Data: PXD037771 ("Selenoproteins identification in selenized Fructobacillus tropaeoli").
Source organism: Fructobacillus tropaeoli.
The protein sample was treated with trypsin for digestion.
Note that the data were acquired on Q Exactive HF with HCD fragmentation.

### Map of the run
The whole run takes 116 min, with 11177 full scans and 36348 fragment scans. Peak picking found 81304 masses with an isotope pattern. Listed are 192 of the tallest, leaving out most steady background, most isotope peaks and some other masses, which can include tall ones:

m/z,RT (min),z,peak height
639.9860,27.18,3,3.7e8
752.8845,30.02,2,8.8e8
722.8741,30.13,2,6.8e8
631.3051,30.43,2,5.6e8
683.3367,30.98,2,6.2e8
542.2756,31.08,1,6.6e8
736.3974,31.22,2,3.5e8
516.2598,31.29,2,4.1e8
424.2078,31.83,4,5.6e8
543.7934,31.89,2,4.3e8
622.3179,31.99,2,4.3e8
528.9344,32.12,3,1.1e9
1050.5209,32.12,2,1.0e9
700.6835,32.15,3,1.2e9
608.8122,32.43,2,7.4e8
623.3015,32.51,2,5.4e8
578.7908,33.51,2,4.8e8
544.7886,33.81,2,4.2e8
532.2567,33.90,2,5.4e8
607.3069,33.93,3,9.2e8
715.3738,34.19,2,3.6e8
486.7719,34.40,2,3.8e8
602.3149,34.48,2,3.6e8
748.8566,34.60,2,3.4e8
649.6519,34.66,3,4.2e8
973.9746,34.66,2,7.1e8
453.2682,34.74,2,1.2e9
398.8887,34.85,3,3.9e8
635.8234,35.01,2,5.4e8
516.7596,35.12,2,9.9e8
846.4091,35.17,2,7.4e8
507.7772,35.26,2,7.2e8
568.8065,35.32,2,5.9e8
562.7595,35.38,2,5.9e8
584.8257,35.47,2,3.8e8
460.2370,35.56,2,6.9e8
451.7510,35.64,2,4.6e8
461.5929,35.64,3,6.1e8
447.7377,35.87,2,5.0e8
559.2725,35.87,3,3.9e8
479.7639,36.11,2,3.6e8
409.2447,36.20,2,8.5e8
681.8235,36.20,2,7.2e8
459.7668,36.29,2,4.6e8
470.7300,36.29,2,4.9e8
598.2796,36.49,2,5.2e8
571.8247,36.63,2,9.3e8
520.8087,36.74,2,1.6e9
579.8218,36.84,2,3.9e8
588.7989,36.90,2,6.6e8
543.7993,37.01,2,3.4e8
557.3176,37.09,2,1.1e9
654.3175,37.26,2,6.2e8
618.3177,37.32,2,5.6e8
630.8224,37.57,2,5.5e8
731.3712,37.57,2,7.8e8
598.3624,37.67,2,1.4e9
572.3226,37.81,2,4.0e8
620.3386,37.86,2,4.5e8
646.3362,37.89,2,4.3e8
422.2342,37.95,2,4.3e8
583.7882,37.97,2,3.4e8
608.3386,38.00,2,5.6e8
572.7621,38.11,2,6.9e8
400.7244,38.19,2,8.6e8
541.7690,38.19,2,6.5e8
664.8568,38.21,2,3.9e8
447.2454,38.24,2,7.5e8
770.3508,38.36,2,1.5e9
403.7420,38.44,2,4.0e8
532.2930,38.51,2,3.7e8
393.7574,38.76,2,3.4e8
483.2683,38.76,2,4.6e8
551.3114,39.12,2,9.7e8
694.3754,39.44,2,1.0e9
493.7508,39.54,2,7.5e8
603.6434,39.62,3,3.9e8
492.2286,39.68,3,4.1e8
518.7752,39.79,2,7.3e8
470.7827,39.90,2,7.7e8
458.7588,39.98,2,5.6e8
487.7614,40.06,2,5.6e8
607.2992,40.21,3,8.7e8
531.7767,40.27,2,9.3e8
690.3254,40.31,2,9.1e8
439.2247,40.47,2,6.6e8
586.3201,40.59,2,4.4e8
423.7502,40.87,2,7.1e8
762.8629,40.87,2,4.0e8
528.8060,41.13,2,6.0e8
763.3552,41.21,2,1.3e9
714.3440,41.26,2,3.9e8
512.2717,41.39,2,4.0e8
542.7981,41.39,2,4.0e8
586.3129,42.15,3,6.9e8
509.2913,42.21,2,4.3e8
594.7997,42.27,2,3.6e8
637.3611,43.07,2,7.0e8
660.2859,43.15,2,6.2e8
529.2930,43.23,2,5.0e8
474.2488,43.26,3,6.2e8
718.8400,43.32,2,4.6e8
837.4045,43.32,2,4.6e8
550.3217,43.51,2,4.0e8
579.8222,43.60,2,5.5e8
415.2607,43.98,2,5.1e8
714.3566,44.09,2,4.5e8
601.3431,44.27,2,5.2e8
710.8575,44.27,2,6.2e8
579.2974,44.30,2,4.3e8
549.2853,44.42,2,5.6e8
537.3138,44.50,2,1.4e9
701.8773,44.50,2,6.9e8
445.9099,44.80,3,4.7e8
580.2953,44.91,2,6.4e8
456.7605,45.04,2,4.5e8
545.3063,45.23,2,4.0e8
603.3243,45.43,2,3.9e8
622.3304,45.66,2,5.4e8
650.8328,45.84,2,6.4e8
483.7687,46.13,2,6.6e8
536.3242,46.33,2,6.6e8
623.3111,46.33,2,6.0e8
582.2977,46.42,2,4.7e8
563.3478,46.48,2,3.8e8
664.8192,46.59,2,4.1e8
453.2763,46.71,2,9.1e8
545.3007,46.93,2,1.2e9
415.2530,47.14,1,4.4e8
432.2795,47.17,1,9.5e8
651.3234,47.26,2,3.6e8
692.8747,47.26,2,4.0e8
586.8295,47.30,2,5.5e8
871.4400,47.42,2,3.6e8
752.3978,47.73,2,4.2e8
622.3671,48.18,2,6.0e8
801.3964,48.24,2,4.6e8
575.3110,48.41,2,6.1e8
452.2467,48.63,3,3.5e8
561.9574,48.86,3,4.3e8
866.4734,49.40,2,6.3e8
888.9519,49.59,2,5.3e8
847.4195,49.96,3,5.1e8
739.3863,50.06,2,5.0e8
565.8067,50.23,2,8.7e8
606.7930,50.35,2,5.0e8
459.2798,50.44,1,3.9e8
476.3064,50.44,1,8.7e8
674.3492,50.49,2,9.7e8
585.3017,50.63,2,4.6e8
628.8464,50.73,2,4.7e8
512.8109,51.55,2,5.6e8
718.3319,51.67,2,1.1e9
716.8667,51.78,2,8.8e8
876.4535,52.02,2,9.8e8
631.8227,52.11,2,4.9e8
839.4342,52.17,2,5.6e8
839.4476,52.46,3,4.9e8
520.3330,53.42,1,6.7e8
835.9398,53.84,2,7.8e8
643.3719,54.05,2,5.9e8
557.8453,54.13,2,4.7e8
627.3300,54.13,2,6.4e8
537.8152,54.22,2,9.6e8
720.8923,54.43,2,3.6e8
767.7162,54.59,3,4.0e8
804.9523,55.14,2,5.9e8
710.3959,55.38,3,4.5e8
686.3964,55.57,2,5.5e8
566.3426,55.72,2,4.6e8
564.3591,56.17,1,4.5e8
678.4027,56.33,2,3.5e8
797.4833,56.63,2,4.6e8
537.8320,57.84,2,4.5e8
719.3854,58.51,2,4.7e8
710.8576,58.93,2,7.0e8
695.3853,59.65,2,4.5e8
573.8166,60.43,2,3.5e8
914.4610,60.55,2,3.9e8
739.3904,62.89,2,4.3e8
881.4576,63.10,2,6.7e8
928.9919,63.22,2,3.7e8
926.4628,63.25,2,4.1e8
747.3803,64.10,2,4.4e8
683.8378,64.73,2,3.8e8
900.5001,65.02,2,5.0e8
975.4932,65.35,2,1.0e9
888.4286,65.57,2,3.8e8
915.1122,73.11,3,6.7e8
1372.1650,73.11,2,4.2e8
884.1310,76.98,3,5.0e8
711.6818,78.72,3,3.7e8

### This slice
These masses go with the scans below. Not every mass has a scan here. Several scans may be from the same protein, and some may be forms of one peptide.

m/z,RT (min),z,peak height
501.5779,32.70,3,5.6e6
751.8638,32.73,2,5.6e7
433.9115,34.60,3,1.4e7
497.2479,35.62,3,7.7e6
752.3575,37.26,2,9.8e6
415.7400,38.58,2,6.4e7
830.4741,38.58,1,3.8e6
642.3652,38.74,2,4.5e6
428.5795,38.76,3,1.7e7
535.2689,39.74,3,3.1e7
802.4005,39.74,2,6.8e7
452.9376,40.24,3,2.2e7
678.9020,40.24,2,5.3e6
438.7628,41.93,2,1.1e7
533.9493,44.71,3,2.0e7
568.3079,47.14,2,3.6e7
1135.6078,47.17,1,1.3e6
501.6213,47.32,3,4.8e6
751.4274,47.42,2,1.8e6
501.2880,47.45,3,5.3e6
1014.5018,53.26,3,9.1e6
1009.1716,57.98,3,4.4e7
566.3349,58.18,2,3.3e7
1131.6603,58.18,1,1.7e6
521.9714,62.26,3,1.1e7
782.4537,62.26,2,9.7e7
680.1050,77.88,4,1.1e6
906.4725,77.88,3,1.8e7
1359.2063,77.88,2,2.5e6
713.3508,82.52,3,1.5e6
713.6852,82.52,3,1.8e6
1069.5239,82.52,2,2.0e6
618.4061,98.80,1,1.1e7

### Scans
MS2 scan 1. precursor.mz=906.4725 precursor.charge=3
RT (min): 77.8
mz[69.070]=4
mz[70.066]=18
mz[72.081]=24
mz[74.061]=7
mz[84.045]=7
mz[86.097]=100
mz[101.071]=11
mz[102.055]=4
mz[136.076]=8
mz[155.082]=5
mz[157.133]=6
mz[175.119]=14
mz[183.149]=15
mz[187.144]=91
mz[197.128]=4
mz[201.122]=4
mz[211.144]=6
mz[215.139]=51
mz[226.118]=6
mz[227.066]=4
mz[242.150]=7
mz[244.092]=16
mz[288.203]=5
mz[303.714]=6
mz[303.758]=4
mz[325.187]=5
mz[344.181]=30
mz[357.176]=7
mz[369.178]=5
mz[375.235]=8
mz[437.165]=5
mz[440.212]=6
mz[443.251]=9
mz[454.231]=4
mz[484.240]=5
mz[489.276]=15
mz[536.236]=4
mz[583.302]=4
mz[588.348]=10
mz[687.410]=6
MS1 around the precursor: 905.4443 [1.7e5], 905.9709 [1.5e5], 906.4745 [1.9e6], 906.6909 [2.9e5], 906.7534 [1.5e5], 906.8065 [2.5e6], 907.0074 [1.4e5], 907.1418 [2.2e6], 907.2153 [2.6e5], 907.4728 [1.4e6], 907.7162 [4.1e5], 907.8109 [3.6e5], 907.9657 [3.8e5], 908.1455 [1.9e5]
Top candidate: TIEVSAYDVATAIQDPINEVVNSIR
Reliability: 90%
Explained peaks: 70.066 is P immonium, 72.081 is V immonium, 74.061 is a1, 84.045 is E-H2O immonium, 86.097 is L/I immonium, 101.071 is Q immonium, 102.055 is E immonium, 136.076 is Y immonium, 175.119 is y1, 183.149 is int. PI-CO, 187.144 is a2, 197.128 is b2-H2O, 201.122 is int. SI, 211.144 is int. PI, 215.139 is b2, 242.150 is int. IQ, 244.092 is int. QD, 288.203 is y2, 325.187 is int. PIN, 344.181 is b3, 357.176 is int. IQD, 375.235 is y3, 437.165 is int. SAYD, 440.212 is int. DPIN, 443.251 is b4, 454.231 is int. IQDP, 489.276 is y4, 583.302 is b6-H2O, 588.348 is y5, 687.410 is y6

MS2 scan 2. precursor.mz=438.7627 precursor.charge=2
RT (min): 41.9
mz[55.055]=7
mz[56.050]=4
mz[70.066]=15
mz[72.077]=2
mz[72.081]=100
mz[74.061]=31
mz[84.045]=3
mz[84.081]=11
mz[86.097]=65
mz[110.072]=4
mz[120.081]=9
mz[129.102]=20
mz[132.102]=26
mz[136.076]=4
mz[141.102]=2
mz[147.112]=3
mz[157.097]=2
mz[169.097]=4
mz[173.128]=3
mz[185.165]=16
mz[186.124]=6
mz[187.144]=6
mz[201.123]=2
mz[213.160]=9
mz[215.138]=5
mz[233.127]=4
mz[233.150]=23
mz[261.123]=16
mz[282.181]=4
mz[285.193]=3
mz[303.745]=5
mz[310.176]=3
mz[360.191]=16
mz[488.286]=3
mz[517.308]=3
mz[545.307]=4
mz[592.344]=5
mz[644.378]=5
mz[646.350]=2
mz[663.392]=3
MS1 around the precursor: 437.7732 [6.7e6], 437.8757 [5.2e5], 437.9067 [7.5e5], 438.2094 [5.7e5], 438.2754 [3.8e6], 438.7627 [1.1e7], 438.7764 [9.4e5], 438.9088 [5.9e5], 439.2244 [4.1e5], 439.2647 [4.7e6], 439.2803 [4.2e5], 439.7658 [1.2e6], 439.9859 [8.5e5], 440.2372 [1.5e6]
Top candidate: VGKPYVTL
Reliability: 98%
Explained peaks: 70.066 is P immonium, 72.081 is V immonium, 74.061 is T immonium, 84.081 is K-NH3 immonium, 86.097 is L/I immonium, 129.102 is a2, 132.102 is y1, 136.076 is Y immonium, 157.097 is b2, 173.128 is int. VT-CO, 186.124 is int. GK, 201.123 is int. VT, 215.138 is y2-H2O, 233.127 is int. PY-CO, 233.150 is y2, 261.123 is int. PY, 285.193 is b3, 360.191 is int. PYV, 488.286 is int. KPYV, 545.307 is b5, 644.378 is b6

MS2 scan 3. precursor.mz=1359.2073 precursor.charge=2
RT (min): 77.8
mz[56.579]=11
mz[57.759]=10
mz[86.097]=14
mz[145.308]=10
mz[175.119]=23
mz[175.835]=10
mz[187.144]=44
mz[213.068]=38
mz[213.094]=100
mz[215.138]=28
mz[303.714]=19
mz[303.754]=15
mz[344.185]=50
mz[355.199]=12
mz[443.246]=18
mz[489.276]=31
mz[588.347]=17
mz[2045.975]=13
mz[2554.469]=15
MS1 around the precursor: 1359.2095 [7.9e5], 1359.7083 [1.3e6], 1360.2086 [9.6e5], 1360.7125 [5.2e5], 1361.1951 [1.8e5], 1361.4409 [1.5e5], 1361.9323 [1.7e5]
Same neutral mass as scan 1, at another charge and at about the same time. Shared peaks include scan 1's b2, b3, b4, y1, y4 and y5.
Top candidate: TIEVSAYDVATAIQDPINEVVNSIR
Reliability: 90%
Explained peaks: 86.097 is L/I immonium, 175.119 is y1, 187.144 is a2, 215.138 is b2, 344.185 is b3, 443.246 is b4, 489.276 is y4, 588.347 is y5

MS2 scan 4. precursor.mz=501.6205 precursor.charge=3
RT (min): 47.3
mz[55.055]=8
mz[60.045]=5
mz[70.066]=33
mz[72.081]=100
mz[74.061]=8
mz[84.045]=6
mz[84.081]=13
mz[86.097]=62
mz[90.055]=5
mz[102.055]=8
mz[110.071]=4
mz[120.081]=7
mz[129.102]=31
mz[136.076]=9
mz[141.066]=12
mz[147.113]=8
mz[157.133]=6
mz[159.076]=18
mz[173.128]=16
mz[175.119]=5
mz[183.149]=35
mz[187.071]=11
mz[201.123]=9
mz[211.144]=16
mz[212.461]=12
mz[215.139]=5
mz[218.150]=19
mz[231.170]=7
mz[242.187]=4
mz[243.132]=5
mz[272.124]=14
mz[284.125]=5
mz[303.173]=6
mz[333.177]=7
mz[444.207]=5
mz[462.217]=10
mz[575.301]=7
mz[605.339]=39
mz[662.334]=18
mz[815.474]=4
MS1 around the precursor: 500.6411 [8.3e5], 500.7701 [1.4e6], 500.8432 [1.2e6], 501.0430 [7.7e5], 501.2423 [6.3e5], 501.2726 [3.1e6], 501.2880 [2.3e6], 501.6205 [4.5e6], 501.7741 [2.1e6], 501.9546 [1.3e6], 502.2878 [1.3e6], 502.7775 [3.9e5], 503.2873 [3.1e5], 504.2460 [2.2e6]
Top candidate: LKIEVGTVSLEDAK picked at isotope +1
Reliability: 99%
Explained peaks: 60.045 is S immonium, 72.081 is V immonium, 74.061 is y1 2+, 84.045 is E-H2O immonium, 84.081 is K-NH3 immonium, 86.097 is L/I immonium, 102.055 is E immonium, 129.102 is y1-H2O, 141.066 is int. GT-H2O, 147.113 is y1, 159.076 is int. GT, 187.071 is int. DA, 201.123 is y2-NH3, 215.139 is int. IE-CO, 218.150 is y2, 242.187 is b2, 243.132 is int. IE, 333.177 is y3, 444.207 is y4-H2O, 462.217 is y4, 575.301 is y5, 662.334 is y6

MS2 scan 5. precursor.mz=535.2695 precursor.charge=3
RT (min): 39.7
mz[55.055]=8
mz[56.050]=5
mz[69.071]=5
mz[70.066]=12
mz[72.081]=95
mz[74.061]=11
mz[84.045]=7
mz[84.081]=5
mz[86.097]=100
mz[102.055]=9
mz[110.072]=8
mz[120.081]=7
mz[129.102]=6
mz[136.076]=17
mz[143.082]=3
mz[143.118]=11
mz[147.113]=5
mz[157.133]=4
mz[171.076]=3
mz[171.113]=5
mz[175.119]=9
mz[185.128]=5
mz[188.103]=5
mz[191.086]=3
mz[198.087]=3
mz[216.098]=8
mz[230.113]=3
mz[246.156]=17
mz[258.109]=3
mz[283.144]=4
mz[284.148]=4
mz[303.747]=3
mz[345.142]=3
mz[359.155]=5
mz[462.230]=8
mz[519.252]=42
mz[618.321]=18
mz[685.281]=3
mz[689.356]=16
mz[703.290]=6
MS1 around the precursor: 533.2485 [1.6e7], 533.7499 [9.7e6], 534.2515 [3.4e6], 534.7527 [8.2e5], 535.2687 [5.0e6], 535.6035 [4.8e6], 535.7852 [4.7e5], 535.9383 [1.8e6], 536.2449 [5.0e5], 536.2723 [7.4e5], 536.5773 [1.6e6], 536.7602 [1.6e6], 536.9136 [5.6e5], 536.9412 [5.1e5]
Top candidate: NTETQEVIAVGSEAR
Reliability: 99%
Explained peaks: 72.081 is V immonium, 74.061 is T immonium, 84.045 is E-H2O immonium, 86.097 is L/I immonium, 102.055 is E immonium, 143.118 is int. AV-CO, 157.133 is int. IA-CO, 171.113 is int. AV, 175.119 is y1, 185.128 is int. IA, 188.103 is y3 2+, 198.087 is b2-H2O, 216.098 is b2, 230.113 is int. TQ, 246.156 is y2, 258.109 is int. QE, 345.142 is b3, 359.155 is int. ETQ, 462.230 is y4, 519.252 is y5, 618.321 is y6, 685.281 is b6-H2O, 689.356 is y7, 703.290 is b6

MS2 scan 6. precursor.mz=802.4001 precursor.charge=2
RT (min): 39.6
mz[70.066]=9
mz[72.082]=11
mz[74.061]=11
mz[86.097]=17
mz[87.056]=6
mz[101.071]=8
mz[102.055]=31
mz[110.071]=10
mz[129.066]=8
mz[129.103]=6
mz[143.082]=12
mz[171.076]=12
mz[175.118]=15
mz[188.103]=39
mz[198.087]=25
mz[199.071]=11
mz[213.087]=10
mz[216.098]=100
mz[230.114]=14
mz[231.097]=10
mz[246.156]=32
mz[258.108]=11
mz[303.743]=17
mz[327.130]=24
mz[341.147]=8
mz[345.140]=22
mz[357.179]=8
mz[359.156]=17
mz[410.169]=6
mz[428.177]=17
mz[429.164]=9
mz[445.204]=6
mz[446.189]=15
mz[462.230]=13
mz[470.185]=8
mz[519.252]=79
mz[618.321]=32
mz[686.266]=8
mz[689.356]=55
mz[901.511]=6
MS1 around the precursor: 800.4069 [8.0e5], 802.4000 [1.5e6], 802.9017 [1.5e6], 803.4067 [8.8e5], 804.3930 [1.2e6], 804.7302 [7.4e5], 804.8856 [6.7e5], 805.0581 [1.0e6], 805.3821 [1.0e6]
The same neutral mass as scan 5, in a different charge state and at about the same time. Recurring here: that scan's b2, b3, y1, y2, y4, y5, y6 and y7.
Top candidate: NTETQEVIAVGSEAR
Reliability: 99%
Explained peaks: 72.082 is V immonium, 74.061 is T immonium, 86.097 is L/I immonium, 87.056 is a1, 101.071 is Q immonium, 102.055 is E immonium, 175.118 is y1, 188.103 is a2, 198.087 is b2-H2O, 199.071 is b2-NH3, 213.087 is int. TE-H2O, 216.098 is b2, 230.114 is int. TQ, 231.097 is int. TE, 246.156 is y2, 258.108 is int. QE, 327.130 is b3-H2O, 341.147 is int. ETQ-H2O, 345.140 is b3, 357.179 is int. QEV, 359.156 is int. ETQ, 428.177 is b4-H2O, 429.164 is b4-NH3, 445.204 is y4-NH3, 446.189 is b4, 462.230 is y4, 519.252 is y5, 618.321 is y6, 686.266 is b6-NH3, 689.356 is y7, 901.511 is y9

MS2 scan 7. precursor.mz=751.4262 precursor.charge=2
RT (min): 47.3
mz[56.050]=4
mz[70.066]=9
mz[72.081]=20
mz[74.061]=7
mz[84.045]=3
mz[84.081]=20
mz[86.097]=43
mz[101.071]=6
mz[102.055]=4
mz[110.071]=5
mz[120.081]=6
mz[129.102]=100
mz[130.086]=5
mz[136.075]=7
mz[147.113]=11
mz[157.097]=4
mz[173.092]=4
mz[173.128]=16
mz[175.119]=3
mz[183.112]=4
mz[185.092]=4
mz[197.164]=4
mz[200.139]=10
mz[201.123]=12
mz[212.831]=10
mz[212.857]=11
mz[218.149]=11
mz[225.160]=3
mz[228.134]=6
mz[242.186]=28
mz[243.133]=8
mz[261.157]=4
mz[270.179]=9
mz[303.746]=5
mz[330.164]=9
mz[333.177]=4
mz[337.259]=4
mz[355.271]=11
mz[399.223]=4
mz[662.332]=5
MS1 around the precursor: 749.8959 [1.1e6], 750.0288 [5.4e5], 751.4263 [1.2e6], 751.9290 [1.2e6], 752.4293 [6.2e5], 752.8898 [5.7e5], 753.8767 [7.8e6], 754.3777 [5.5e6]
Top candidate: LKIEVGTVSLEDAK
Reliability: 90%
Explained peaks: 72.081 is V immonium, 74.061 is T immonium, 84.045 is E-H2O immonium, 84.081 is K-NH3 immonium, 86.097 is L/I immonium, 102.055 is E immonium, 129.102 is y1-H2O, 130.086 is y1-NH3, 147.113 is y1, 200.139 is y2-H2O, 201.123 is y2-NH3, 218.149 is y2, 225.160 is b2-NH3, 242.186 is b2, 330.164 is int. SLE, 333.177 is y3, 337.259 is b3-H2O, 355.271 is b3, 399.223 is int. IEVG, 662.332 is y6

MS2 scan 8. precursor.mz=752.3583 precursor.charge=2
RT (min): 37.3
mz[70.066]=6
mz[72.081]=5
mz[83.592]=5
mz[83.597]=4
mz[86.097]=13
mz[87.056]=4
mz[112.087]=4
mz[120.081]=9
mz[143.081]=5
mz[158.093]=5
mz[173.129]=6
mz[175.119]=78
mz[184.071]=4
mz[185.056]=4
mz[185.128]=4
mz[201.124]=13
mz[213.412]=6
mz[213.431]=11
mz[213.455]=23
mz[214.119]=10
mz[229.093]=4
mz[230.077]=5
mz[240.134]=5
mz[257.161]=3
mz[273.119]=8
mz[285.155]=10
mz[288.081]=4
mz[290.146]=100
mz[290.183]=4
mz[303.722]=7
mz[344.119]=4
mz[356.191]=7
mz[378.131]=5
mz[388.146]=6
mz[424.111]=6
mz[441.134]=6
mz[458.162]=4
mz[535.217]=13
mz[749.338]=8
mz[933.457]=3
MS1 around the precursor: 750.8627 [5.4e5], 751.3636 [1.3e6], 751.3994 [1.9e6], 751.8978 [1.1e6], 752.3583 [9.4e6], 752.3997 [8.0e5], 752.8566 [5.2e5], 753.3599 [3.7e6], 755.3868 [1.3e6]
Top candidate: NN(deam)NNLAIGESTAER
Reliability: 30%
Competing matches: N(deam)NNNLAIGESTAER (confidence 20%)
Explained peaks, taking the likeliest candidate: 86.097 is L/I immonium, 87.056 is a1, 112.087 is R-NH3 immonium, 158.093 is y1-NH3, 175.119 is y1, 230.077 is b2, 344.119 is b3, 441.134 is b4-NH3, 458.162 is b4, 749.338 is y7, 933.457 is y9

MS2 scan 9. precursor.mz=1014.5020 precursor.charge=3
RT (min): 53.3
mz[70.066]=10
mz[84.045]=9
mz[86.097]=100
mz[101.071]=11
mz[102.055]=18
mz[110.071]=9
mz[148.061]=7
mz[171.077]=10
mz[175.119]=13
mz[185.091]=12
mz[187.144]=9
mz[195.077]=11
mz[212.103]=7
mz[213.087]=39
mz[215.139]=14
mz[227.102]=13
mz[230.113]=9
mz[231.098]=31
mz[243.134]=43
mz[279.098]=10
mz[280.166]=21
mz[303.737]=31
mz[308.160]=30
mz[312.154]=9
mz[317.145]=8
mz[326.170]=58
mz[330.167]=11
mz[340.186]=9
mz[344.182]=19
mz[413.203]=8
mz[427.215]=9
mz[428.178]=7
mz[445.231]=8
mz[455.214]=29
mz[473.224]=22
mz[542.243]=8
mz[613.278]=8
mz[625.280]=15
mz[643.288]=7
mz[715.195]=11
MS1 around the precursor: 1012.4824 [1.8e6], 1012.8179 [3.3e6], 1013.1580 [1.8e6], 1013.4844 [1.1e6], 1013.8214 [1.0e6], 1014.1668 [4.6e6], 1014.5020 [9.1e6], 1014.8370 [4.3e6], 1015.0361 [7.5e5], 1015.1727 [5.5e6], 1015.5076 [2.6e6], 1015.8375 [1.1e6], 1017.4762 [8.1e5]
Top candidate: ETLESTQPEISADVIDHGM(ox)VLTGGGAQLR picked at isotope +1
Reliability: 60%
Explained peaks: 70.066 is P immonium, 84.045 is E-H2O immonium, 86.097 is L/I immonium, 101.071 is Q immonium, 102.055 is a1, 110.071 is H immonium, 175.119 is y1, 187.144 is int. TL-CO, 212.103 is int. TQ-H2O, 213.087 is b2-H2O, 215.139 is int. TL, 227.102 is int. PE, 230.113 is int. TQ, 231.098 is b2, 243.134 is int. LE, 312.154 is int. LES-H2O, 317.145 is int. STQ, 326.170 is b3-H2O, 330.167 is int. LES, 340.186 is int. PEI, 344.182 is b3, 427.215 is int. PEIS, 445.231 is a4, 455.214 is b4-H2O, 473.224 is b4, 542.243 is b5-H2O, 613.278 is int. PEISAD, 643.288 is b6-H2O

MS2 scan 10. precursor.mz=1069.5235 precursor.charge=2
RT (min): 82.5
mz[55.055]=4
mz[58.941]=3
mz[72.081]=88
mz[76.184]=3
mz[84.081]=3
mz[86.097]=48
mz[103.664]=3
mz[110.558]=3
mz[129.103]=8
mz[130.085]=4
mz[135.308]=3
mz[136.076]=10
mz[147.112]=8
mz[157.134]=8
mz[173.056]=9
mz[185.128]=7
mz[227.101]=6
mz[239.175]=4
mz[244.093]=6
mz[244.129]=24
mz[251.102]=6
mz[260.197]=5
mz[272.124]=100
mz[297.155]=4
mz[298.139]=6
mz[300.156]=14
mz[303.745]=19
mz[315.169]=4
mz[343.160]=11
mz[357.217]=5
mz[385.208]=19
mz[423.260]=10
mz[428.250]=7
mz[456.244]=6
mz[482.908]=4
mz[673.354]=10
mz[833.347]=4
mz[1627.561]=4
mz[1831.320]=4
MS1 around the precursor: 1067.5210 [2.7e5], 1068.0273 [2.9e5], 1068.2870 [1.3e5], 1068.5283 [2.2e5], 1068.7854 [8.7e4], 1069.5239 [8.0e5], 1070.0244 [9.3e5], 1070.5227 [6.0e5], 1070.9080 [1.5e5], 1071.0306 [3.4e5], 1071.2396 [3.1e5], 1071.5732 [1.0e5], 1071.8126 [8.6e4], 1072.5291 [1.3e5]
Top candidate: DGVIADYDTTVAMISYYLK
Reliability: 90%
Explained peaks: 72.081 is V immonium, 84.081 is K-NH3 immonium, 86.097 is L/I immonium, 129.103 is y1-H2O, 130.085 is y1-NH3, 136.076 is Y immonium, 147.112 is y1, 157.134 is int. IA-CO, 173.056 is b2, 185.128 is int. IA, 244.129 is a3, 251.102 is int. SY, 260.197 is y2, 272.124 is b3, 300.156 is int. IAD, 385.208 is b4, 423.260 is y3, 428.250 is a5, 456.244 is b5, 673.354 is y5

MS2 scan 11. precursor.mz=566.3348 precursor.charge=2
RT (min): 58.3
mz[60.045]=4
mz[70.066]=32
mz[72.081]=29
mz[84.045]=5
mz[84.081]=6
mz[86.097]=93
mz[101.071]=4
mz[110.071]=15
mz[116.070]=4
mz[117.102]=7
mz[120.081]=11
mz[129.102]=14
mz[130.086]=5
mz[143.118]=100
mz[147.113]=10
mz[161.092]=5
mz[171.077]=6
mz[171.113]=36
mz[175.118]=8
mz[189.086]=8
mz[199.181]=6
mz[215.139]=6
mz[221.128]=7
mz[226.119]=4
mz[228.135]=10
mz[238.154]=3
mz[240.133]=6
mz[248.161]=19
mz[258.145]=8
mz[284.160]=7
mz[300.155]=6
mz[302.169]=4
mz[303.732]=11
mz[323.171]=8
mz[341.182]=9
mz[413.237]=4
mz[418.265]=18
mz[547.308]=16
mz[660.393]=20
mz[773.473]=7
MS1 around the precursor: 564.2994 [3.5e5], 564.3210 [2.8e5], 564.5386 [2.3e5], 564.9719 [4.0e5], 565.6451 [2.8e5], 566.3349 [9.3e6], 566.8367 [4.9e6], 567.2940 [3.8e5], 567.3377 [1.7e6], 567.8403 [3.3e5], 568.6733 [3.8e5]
Top candidate: GLSTLIEGITK
Reliability: 99%
Explained peaks: 60.045 is S immonium, 84.045 is E-H2O immonium, 84.081 is K-NH3 immonium, 86.097 is L/I immonium, 129.102 is y1-H2O, 130.086 is y1-NH3, 143.118 is a2, 147.113 is y1, 161.092 is int. ST-CO, 171.077 is int. ST-H2O, 171.113 is b2, 189.086 is int. ST, 215.139 is int. TL, 240.133 is b3-H2O, 248.161 is y2, 258.145 is b3, 284.160 is int. LST-H2O, 300.155 is int. IEG, 302.169 is int. LST, 341.182 is b4-H2O, 413.237 is int. LIEG, 418.265 is y4, 547.308 is y5, 660.393 is y6, 773.473 is y7

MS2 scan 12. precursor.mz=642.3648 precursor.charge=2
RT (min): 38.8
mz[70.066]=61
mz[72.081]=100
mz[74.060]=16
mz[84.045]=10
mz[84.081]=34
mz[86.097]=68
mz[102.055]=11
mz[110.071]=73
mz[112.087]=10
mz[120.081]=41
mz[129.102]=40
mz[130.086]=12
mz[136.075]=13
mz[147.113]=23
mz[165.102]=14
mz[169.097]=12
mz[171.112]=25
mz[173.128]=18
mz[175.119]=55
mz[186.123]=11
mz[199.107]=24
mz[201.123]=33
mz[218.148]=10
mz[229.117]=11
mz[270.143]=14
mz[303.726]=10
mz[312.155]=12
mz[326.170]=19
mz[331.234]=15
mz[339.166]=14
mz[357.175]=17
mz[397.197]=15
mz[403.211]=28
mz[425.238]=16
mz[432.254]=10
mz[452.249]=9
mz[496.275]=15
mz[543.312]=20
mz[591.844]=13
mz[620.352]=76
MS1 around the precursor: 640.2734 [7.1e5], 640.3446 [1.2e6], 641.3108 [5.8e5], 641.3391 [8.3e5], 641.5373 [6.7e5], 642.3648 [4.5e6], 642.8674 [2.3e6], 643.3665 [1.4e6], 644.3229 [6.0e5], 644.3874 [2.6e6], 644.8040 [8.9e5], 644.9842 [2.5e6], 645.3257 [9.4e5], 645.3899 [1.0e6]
Top candidate: TPASIAAIRPMR
Reliability: 99%
Explained peaks: 70.066 is P immonium, 74.060 is a1, 86.097 is L/I immonium, 112.087 is R-NH3 immonium, 171.112 is a2, 175.119 is y1, 199.107 is b2, 270.143 is b3, 339.166 is b4-H2O, 357.175 is b4, 403.211 is y3, 432.254 is b9-H2O 2+, 452.249 is b5-H2O, 543.312 is y10 2+, 591.844 is y11 2+

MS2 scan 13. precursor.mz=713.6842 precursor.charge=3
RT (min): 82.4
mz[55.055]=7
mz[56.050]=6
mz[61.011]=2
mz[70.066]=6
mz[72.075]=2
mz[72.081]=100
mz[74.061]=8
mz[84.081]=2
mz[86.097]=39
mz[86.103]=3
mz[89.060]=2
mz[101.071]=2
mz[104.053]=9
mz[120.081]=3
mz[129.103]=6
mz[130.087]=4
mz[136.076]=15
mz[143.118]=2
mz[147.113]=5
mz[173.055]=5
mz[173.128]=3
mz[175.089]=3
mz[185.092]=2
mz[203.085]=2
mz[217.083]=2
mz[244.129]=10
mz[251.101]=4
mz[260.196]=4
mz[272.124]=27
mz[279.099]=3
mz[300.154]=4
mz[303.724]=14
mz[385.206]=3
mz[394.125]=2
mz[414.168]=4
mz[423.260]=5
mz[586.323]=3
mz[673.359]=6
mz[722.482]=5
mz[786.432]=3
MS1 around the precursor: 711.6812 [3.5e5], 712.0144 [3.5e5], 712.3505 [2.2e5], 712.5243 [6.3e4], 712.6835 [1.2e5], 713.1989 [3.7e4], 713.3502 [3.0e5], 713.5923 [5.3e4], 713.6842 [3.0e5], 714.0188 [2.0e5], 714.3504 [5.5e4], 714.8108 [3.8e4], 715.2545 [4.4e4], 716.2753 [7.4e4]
Top candidate: DGVIADYDTTVAMISYYLK picked at isotope +1
Reliability: 99%
Explained peaks: 72.081 is V immonium, 74.061 is y1 2+, 84.081 is K-NH3 immonium, 86.097 is L/I immonium, 104.053 is M immonium, 129.103 is y1-H2O, 130.087 is y1-NH3, 136.076 is Y immonium, 147.113 is y1, 173.055 is b2, 175.089 is int. AM-CO, 203.085 is int. AM, 217.083 is int. DT, 244.129 is a3, 251.101 is int. SY, 260.196 is y2, 272.124 is b3, 279.099 is int. DY, 300.154 is int. IAD, 385.206 is b4, 394.125 is int. DYD, 414.168 is int. SYY, 423.260 is y3, 586.323 is y4, 673.359 is y5, 786.432 is y6

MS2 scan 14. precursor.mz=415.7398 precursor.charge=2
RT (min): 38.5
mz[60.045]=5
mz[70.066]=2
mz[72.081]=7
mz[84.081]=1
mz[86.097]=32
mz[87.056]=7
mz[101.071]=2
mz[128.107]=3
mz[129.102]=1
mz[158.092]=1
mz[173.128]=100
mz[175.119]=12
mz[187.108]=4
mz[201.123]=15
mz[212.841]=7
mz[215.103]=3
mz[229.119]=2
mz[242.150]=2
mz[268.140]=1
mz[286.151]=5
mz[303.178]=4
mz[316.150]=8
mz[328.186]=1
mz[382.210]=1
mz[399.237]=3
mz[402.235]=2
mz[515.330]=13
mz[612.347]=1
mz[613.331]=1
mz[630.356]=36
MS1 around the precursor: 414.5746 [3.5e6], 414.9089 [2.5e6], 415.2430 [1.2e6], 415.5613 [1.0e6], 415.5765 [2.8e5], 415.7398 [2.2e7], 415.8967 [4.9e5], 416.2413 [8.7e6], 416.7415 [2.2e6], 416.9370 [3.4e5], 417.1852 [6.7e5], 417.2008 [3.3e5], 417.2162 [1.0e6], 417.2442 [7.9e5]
Top candidate: SLDVLQR
Reliability: 99%
Explained peaks: 60.045 is a1, 72.081 is V immonium, 86.097 is L/I immonium, 101.071 is Q immonium, 158.092 is y1-NH3, 173.128 is a2, 175.119 is y1, 187.108 is int. DV-CO, 201.123 is b2, 215.103 is int. DV, 229.119 is int. LD, 242.150 is int. LQ, 286.151 is y2-NH3, 303.178 is y2, 316.150 is b3, 328.186 is int. LDV, 399.237 is y3-NH3, 515.330 is y4, 612.347 is y5-H2O, 613.331 is y5-NH3, 630.356 is y5

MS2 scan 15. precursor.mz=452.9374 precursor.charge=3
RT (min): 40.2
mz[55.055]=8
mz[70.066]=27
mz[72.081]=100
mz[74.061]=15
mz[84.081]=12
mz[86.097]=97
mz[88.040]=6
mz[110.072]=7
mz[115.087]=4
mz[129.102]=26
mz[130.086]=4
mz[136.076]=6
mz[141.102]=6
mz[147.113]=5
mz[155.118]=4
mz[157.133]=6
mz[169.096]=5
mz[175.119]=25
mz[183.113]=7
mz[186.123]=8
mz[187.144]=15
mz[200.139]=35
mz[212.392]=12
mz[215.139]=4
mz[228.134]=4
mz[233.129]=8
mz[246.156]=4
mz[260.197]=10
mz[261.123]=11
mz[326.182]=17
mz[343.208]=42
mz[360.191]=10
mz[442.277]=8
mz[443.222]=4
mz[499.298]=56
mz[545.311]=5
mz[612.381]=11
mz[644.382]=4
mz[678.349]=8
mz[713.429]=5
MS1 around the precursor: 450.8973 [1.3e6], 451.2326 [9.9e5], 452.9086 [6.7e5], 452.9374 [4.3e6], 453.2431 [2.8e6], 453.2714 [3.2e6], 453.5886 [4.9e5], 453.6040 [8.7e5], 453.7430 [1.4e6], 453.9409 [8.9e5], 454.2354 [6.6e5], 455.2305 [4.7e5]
Compared with scan 2, the neutral mass is about 480.28 Da heavier. Shared peaks include that scan's b5 and b6. Shifted by that mass: scan 2's y1 to 612.381 (y6 here), y2 to 713.429 (y7 here).
Top candidate: VGKPYVTLGVPAR
Reliability: 99%
Explained peaks: 70.066 is P immonium, 72.081 is V immonium, 74.061 is T immonium, 84.081 is K-NH3 immonium, 86.097 is L/I immonium, 129.102 is a2, 136.076 is Y immonium, 141.102 is int. PA-CO, 169.096 is int. PA, 175.119 is y1, 183.113 is b4-NH3 2+, 186.123 is int. GK, 187.144 is int. TL-CO, 215.139 is int. TL, 233.129 is int. PY-CO, 246.156 is y2, 261.123 is int. PY, 326.182 is y3-NH3, 343.208 is y3, 360.191 is int. PYV, 442.277 is y4, 499.298 is y5, 545.311 is b5, 612.381 is y6, 644.382 is b6, 713.429 is y7

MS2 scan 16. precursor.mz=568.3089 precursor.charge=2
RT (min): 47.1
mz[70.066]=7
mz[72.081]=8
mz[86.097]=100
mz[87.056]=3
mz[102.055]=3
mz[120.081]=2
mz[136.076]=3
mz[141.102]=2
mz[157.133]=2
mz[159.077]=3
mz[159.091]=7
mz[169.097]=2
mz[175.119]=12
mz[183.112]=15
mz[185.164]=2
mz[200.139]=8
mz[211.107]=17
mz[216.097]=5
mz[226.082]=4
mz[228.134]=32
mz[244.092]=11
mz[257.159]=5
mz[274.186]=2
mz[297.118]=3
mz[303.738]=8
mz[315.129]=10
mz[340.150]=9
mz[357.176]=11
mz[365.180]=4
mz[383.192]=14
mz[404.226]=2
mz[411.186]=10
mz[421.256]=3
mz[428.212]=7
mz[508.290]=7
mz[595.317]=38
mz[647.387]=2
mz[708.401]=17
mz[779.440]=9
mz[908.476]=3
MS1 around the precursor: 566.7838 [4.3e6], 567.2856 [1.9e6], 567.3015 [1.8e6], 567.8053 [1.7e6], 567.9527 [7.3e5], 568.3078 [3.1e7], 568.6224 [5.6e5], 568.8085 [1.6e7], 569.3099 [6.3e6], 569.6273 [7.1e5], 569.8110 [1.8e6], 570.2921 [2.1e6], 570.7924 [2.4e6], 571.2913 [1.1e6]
Top candidate: LNEAISSFVR
Reliability: 99%
Explained peaks: 72.081 is V immonium, 86.097 is L/I immonium, 87.056 is N immonium, 102.055 is E immonium, 120.081 is F immonium, 175.119 is y1, 200.139 is a2, 211.107 is b2-NH3, 216.097 is int. NE-CO, 226.082 is int. NE-H2O, 228.134 is b2, 244.092 is int. NE, 257.159 is y2-NH3, 274.186 is y2, 297.118 is int. NEA-H2O, 315.129 is int. NEA, 340.150 is b3-NH3, 357.176 is b3, 404.226 is y3-NH3, 411.186 is b4-NH3, 421.256 is y3, 428.212 is b4, 508.290 is y4, 595.317 is y5, 708.401 is y6, 779.440 is y7, 908.476 is y8

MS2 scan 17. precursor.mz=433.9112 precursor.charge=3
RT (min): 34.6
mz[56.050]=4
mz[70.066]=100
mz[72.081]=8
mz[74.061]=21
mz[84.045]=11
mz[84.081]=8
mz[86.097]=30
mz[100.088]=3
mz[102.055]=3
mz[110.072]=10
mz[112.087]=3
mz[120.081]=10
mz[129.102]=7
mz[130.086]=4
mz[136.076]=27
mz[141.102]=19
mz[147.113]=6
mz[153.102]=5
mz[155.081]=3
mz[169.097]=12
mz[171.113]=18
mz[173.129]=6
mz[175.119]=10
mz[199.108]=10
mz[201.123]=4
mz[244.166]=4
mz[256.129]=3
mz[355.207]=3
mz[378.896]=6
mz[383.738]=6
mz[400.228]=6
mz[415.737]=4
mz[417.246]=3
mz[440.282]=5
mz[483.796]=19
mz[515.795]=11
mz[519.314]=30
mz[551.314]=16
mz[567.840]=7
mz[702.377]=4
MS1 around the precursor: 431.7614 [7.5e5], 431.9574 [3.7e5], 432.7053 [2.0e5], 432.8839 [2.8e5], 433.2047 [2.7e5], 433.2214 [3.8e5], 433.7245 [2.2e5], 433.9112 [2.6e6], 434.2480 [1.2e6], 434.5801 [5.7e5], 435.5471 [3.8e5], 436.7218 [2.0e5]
Compared with scan 12, the neutral mass is about 16.00 Da heavier. Shared peaks include that scan's b2 and y1. Moved by the same mass, divided by the ion's charge: that scan's y10 2+ to 551.314.
Top candidate: TPASIAAIRPM(ox)R
Reliability: 90%
Explained peaks: 70.066 is P immonium, 74.061 is a1, 86.097 is L/I immonium, 112.087 is R-NH3 immonium, 141.102 is int. PA-CO, 169.097 is int. PA, 171.113 is a2, 173.129 is int. SI-CO, 175.119 is y1, 199.108 is b2, 201.123 is int. SI, 256.129 is int. PAS, 355.207 is y3-CH4SO, 383.738 is y7-CH4SO 2+, 400.228 is y11 3+, 415.737 is y7 2+, 483.796 is y9-CH4SO 2+, 515.795 is y9 2+, 519.314 is y10-CH4SO 2+, 551.314 is y10 2+

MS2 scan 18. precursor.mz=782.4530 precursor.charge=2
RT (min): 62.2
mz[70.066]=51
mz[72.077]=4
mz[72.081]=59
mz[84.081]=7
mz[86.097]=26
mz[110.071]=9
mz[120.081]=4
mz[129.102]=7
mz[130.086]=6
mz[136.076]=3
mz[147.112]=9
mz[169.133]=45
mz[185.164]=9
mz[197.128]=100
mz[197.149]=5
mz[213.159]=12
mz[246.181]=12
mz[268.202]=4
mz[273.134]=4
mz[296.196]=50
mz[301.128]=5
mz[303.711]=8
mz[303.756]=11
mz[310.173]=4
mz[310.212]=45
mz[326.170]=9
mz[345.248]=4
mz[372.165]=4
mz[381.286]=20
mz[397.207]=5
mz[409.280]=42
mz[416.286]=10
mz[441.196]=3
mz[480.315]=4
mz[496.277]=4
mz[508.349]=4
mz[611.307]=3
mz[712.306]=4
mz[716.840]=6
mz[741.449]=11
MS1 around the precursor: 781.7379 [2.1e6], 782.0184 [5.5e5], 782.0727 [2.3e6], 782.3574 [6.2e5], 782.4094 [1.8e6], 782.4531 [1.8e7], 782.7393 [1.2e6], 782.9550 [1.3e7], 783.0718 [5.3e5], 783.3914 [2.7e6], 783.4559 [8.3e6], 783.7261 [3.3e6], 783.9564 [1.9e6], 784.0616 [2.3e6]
Top candidate: VPVIVAEDPLDAVVK
Reliability: 99%
Explained peaks: 70.066 is P immonium, 72.081 is V immonium, 84.081 is K-NH3 immonium, 86.097 is L/I immonium, 129.102 is y1-H2O, 130.086 is y1-NH3, 147.112 is y1, 169.133 is a2, 185.164 is int. VI-CO, 197.128 is b2, 213.159 is int. VI, 246.181 is y2, 268.202 is a3, 296.196 is b3, 310.212 is int. PVI, 326.170 is int. DPL, 345.248 is y3, 381.286 is a4, 397.207 is int. PLDA, 409.280 is b4, 416.286 is y4, 441.196 is int. DPLD, 480.315 is int. PVIVA, 496.277 is int. PLDAV, 508.349 is b5, 741.449 is y7

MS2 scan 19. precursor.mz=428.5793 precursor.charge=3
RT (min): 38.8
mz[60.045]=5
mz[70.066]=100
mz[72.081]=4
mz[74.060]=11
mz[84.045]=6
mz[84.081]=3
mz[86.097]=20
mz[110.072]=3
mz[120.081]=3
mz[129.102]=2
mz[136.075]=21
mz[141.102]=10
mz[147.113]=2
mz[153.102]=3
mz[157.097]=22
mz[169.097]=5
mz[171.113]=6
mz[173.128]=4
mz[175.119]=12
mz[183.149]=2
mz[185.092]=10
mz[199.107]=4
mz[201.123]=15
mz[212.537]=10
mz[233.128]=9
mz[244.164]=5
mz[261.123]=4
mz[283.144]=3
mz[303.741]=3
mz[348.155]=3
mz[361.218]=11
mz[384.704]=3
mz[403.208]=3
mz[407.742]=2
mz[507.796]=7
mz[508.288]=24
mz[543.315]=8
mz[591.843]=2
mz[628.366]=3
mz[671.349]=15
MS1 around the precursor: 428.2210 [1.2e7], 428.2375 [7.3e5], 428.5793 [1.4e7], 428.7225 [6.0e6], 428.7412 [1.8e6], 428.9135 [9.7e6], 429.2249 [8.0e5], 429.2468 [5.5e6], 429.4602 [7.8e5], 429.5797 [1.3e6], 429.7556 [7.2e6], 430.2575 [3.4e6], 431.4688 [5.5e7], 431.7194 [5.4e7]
The same neutral mass as scan 12, in a different charge state and at about the same time. The peaks in common include scan 12's b2, y1, y3, y10 2+ and y11 2+.
Top candidate: TPASIAAIRPMR
Reliability: 99%
Explained peaks: 60.045 is S immonium, 70.066 is P immonium, 74.060 is a1, 86.097 is L/I immonium, 141.102 is int. PA-CO, 169.097 is int. PA, 171.113 is a2, 173.128 is int. SI-CO, 175.119 is y1, 199.107 is b2, 201.123 is int. SI, 403.208 is y3, 407.742 is y7 2+, 507.796 is y9 2+, 543.315 is y10 2+, 591.843 is y11 2+
Likely interfering peptide: SPYFSVR, charge 2, m/z 428.22; its peaks: 185.092 is b2, 348.155 is b3, 361.218 is y3, 508.288 is y4, 671.349 is y5

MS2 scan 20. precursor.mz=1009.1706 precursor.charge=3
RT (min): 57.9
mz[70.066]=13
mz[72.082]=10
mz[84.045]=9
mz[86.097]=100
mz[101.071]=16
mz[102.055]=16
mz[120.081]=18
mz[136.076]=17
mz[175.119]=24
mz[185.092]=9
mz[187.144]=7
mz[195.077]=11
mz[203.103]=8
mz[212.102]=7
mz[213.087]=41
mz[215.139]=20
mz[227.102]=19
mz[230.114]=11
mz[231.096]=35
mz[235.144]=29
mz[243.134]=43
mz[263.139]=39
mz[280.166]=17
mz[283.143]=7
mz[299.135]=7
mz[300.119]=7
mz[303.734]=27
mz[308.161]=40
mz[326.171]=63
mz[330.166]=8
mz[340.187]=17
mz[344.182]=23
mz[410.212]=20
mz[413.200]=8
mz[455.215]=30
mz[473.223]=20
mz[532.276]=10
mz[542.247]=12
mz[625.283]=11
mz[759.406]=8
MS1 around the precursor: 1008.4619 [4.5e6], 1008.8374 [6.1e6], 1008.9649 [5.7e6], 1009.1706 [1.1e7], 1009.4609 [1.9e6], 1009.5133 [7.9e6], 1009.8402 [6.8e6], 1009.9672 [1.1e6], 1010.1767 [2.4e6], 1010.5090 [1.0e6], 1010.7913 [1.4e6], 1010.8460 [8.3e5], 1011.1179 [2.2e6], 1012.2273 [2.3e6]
Top candidate: ETLESTQPEISADVIDHGMVLTGGGAQLR picked at isotope +1
Reliability: 60%
Explained peaks: 70.066 is P immonium, 72.082 is V immonium, 84.045 is E-H2O immonium, 86.097 is L/I immonium, 101.071 is Q immonium, 102.055 is a1, 175.119 is y1, 187.144 is int. TL-CO, 203.103 is a2, 212.102 is int. TQ-H2O, 213.087 is b2-H2O, 215.139 is int. TL, 227.102 is int. PE, 230.114 is int. TQ, 231.096 is b2, 243.134 is int. LE, 326.171 is b3-H2O, 330.166 is int. LES, 340.187 is int. PEI, 344.182 is b3, 455.215 is b4-H2O, 473.223 is b4, 542.247 is b5-H2O, 759.406 is y8

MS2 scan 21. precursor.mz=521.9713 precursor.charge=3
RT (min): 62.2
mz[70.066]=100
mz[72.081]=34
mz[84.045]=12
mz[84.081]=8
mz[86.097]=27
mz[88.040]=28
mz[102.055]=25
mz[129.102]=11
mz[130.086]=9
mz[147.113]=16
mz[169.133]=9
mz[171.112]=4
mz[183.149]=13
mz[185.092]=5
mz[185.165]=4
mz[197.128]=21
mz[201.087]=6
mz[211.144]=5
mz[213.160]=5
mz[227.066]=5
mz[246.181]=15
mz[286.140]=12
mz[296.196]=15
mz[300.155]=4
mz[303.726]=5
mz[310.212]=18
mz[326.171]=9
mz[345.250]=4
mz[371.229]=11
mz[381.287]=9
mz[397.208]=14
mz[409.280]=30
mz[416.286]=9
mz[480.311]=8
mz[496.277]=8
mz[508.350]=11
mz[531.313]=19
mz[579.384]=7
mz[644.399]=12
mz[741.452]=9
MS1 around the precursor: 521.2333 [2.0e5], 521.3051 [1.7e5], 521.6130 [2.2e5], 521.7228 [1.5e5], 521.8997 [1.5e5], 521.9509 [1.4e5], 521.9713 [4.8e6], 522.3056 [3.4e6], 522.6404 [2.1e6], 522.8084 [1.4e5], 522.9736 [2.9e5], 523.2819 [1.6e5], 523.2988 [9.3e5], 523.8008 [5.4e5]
Same neutral mass as scan 18, at another charge and at about the same time. Recurring here: that scan's b3, b4, b5, y1, y2, y3, y4 and y7.
Top candidate: VPVIVAEDPLDAVVK
Reliability: 99%
Explained peaks: 70.066 is P immonium, 72.081 is V immonium, 84.045 is E-H2O immonium, 84.081 is K-NH3 immonium, 86.097 is L/I immonium, 88.040 is D immonium, 102.055 is E immonium, 129.102 is y1-H2O, 130.086 is y1-NH3, 147.113 is y1, 169.133 is a2, 171.112 is int. VA, 183.149 is int. PL-CO, 185.165 is int. VI-CO, 197.128 is b2, 201.087 is int. AE, 211.144 is int. PL, 213.160 is int. VI, 246.181 is y2, 286.140 is int. DAV, 296.196 is b3, 300.155 is int. VAE, 310.212 is int. PVI, 326.171 is int. DPL, 345.250 is y3, 371.229 is y7 2+, 381.287 is a4, 397.208 is int. PLDA, 409.280 is b4, 416.286 is y4, 496.277 is int. PLDAV, 508.350 is b5, 531.313 is y5, 579.384 is b6, 644.399 is y6, 741.452 is y7

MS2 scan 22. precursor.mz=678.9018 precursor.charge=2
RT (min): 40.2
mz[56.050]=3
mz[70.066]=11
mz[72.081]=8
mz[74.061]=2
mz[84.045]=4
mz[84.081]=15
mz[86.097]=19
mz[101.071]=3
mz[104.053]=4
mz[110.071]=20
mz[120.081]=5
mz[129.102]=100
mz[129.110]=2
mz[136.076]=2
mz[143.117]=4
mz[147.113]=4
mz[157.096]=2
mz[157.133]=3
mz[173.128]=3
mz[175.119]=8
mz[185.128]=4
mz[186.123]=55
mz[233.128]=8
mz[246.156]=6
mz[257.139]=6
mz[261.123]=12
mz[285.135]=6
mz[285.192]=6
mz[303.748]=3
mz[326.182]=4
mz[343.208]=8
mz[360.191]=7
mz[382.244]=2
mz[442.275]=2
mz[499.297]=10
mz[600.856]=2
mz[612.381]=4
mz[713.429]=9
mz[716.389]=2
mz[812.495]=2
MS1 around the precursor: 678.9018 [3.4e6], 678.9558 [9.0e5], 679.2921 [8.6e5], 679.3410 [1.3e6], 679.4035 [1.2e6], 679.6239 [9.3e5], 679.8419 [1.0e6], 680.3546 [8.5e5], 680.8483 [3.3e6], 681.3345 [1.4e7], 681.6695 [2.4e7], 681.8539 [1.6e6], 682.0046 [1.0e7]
Same neutral mass as scan 15, at another charge and at about the same time. Shared peaks include that scan's y1, y2, y3, y4, y5, y6 and y7.
Top candidate: VGKPYVTLGVPAR
Reliability: 99%
Explained peaks: 70.066 is P immonium, 72.081 is V immonium, 74.061 is T immonium, 84.081 is K-NH3 immonium, 86.097 is L/I immonium, 129.102 is a2, 136.076 is Y immonium, 157.096 is b2, 175.119 is y1, 186.123 is int. GK, 233.128 is int. PY-CO, 246.156 is y2, 261.123 is int. PY, 285.192 is b3, 326.182 is y3-NH3, 343.208 is y3, 360.191 is int. PYV, 382.244 is b4, 442.275 is y4, 499.297 is y5, 600.856 is y11 2+, 612.381 is y6, 713.429 is y7, 812.495 is y8

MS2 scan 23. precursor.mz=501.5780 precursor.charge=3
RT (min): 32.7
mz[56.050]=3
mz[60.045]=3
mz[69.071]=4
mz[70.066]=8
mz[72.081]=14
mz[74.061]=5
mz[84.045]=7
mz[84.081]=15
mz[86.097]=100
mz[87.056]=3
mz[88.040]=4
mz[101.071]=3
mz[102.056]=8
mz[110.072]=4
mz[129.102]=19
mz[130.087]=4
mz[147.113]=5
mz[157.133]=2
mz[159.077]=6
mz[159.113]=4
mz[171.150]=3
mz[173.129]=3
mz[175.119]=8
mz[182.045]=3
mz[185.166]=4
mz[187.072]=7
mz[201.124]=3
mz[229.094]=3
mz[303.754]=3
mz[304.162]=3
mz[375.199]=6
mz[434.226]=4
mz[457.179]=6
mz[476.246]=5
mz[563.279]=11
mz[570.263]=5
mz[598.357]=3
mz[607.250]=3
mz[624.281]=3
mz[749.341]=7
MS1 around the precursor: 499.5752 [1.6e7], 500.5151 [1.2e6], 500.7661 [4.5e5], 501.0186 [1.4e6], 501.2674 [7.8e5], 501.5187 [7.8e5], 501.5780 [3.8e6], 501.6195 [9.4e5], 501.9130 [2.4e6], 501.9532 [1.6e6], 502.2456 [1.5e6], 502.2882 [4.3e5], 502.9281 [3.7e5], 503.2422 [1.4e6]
Top candidate: NNNNLAIGESTAER
Reliability: 99%
Explained peaks: 60.045 is S immonium, 74.061 is T immonium, 84.045 is E-H2O immonium, 86.097 is L/I immonium, 87.056 is a1, 102.056 is E immonium, 159.077 is int. GE-CO, 175.119 is y1, 187.072 is int. GE, 229.094 is b2, 304.162 is y2, 375.199 is y3, 457.179 is b4, 476.246 is y4, 563.279 is y5, 570.263 is b5, 749.341 is y7

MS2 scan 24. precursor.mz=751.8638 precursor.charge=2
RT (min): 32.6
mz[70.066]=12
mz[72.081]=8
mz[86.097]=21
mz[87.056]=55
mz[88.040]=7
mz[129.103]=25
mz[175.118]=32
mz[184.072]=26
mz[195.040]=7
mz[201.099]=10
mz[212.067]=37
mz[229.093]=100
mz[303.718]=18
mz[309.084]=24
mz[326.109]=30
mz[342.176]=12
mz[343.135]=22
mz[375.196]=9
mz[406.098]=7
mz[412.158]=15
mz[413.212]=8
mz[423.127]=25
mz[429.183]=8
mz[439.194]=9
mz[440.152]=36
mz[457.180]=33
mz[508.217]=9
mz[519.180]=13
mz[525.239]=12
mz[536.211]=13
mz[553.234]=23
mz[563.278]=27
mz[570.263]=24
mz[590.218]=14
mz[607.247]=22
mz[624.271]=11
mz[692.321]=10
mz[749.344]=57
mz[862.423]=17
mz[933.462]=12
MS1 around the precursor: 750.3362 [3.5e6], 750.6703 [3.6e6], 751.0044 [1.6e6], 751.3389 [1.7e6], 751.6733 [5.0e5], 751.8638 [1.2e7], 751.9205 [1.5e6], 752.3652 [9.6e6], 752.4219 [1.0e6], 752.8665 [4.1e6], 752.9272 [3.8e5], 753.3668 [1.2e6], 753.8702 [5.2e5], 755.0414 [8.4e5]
The same neutral mass as scan 23, in a different charge state and at about the same time. The peaks in common include that scan's b2, b4, b5, y1, y3, y5 and y7.
Top candidate: NNNNLAIGESTAER
Reliability: 99%
Explained peaks: 86.097 is L/I immonium, 87.056 is a1, 175.118 is y1, 201.099 is a2, 212.067 is b2-NH3, 229.093 is b2, 326.109 is b3-NH3, 342.176 is int. NNL, 343.135 is b3, 375.196 is y3, 413.212 is int. NNLA, 429.183 is a4, 440.152 is b4-NH3, 457.180 is b4, 553.234 is b5-NH3, 563.278 is y5, 570.263 is b5, 624.271 is b6-NH3, 692.321 is y6, 749.344 is y7, 862.423 is y8, 933.462 is y9

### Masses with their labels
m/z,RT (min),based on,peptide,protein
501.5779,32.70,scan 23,NNNNLAIGESTAER,mreB
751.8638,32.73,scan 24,NNNNLAIGESTAER,mreB
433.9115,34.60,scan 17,TPASIAAIRPM(ox)R,mreB
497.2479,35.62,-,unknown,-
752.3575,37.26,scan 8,NN(deam)NNLAIGESTAER (only a guess),"mreB, if the peptide is right"
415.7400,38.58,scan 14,SLDVLQR,mreB
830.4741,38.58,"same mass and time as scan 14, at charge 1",SLDVLQR,mreB
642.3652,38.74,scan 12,TPASIAAIRPMR,mreB
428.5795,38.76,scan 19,TPASIAAIRPMR,mreB
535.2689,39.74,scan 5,NTETQEVIAVGSEAR,mreB
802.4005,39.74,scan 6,NTETQEVIAVGSEAR,mreB
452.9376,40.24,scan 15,VGKPYVTLGVPAR,mreB
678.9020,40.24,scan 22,VGKPYVTLGVPAR,mreB
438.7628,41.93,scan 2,VGKPYVTL,mreB
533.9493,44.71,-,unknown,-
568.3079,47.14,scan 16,LNEAISSFVR,mreB
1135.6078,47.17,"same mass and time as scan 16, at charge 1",LNEAISSFVR,mreB
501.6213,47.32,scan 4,LKIEVGTVSLEDAK picked at isotope +1,mreB
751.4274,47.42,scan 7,LKIEVGTVSLEDAK,mreB
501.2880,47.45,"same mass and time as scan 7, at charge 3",LKIEVGTVSLEDAK,mreB
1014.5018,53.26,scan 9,ETLESTQPEISADVIDHGM(ox)VLTGGGAQLR picked at isotope +1 (uncertain),"mreB, if the peptide is right"
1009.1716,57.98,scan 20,ETLESTQPEISADVIDHGMVLTGGGAQLR picked at isotope +1 (uncertain),"mreB, if the peptide is right"
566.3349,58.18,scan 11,GLSTLIEGITK,mreB
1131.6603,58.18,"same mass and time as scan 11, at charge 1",GLSTLIEGITK,mreB
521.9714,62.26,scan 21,VPVIVAEDPLDAVVK,mreB
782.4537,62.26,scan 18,VPVIVAEDPLDAVVK,mreB
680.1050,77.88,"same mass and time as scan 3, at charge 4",TIEVSAYDVATAIQDPINEVVNSIR,a variant or close relative of mreB
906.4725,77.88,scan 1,TIEVSAYDVATAIQDPINEVVNSIR,a variant or close relative of mreB
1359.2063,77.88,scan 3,TIEVSAYDVATAIQDPINEVVNSIR,a variant or close relative of mreB
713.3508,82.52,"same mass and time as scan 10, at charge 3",DGVIADYDTTVAMISYYLK,mreB
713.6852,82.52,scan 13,DGVIADYDTTVAMISYYLK picked at isotope +1,mreB
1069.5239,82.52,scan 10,DGVIADYDTTVAMISYYLK,mreB
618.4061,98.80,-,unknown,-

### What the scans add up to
- Scans 1, 2, 3, 4, 5, 6, 7, 10, 11, 12, 13, 14, 15, 16, 17, 18, 19, 21, 22, 23 and 24: 12 peptides of Cell shape-determining protein MreB (mreB, A0ABM9MQR5) or of its close relatives. Scans 8, 9 and 20 may belong here too.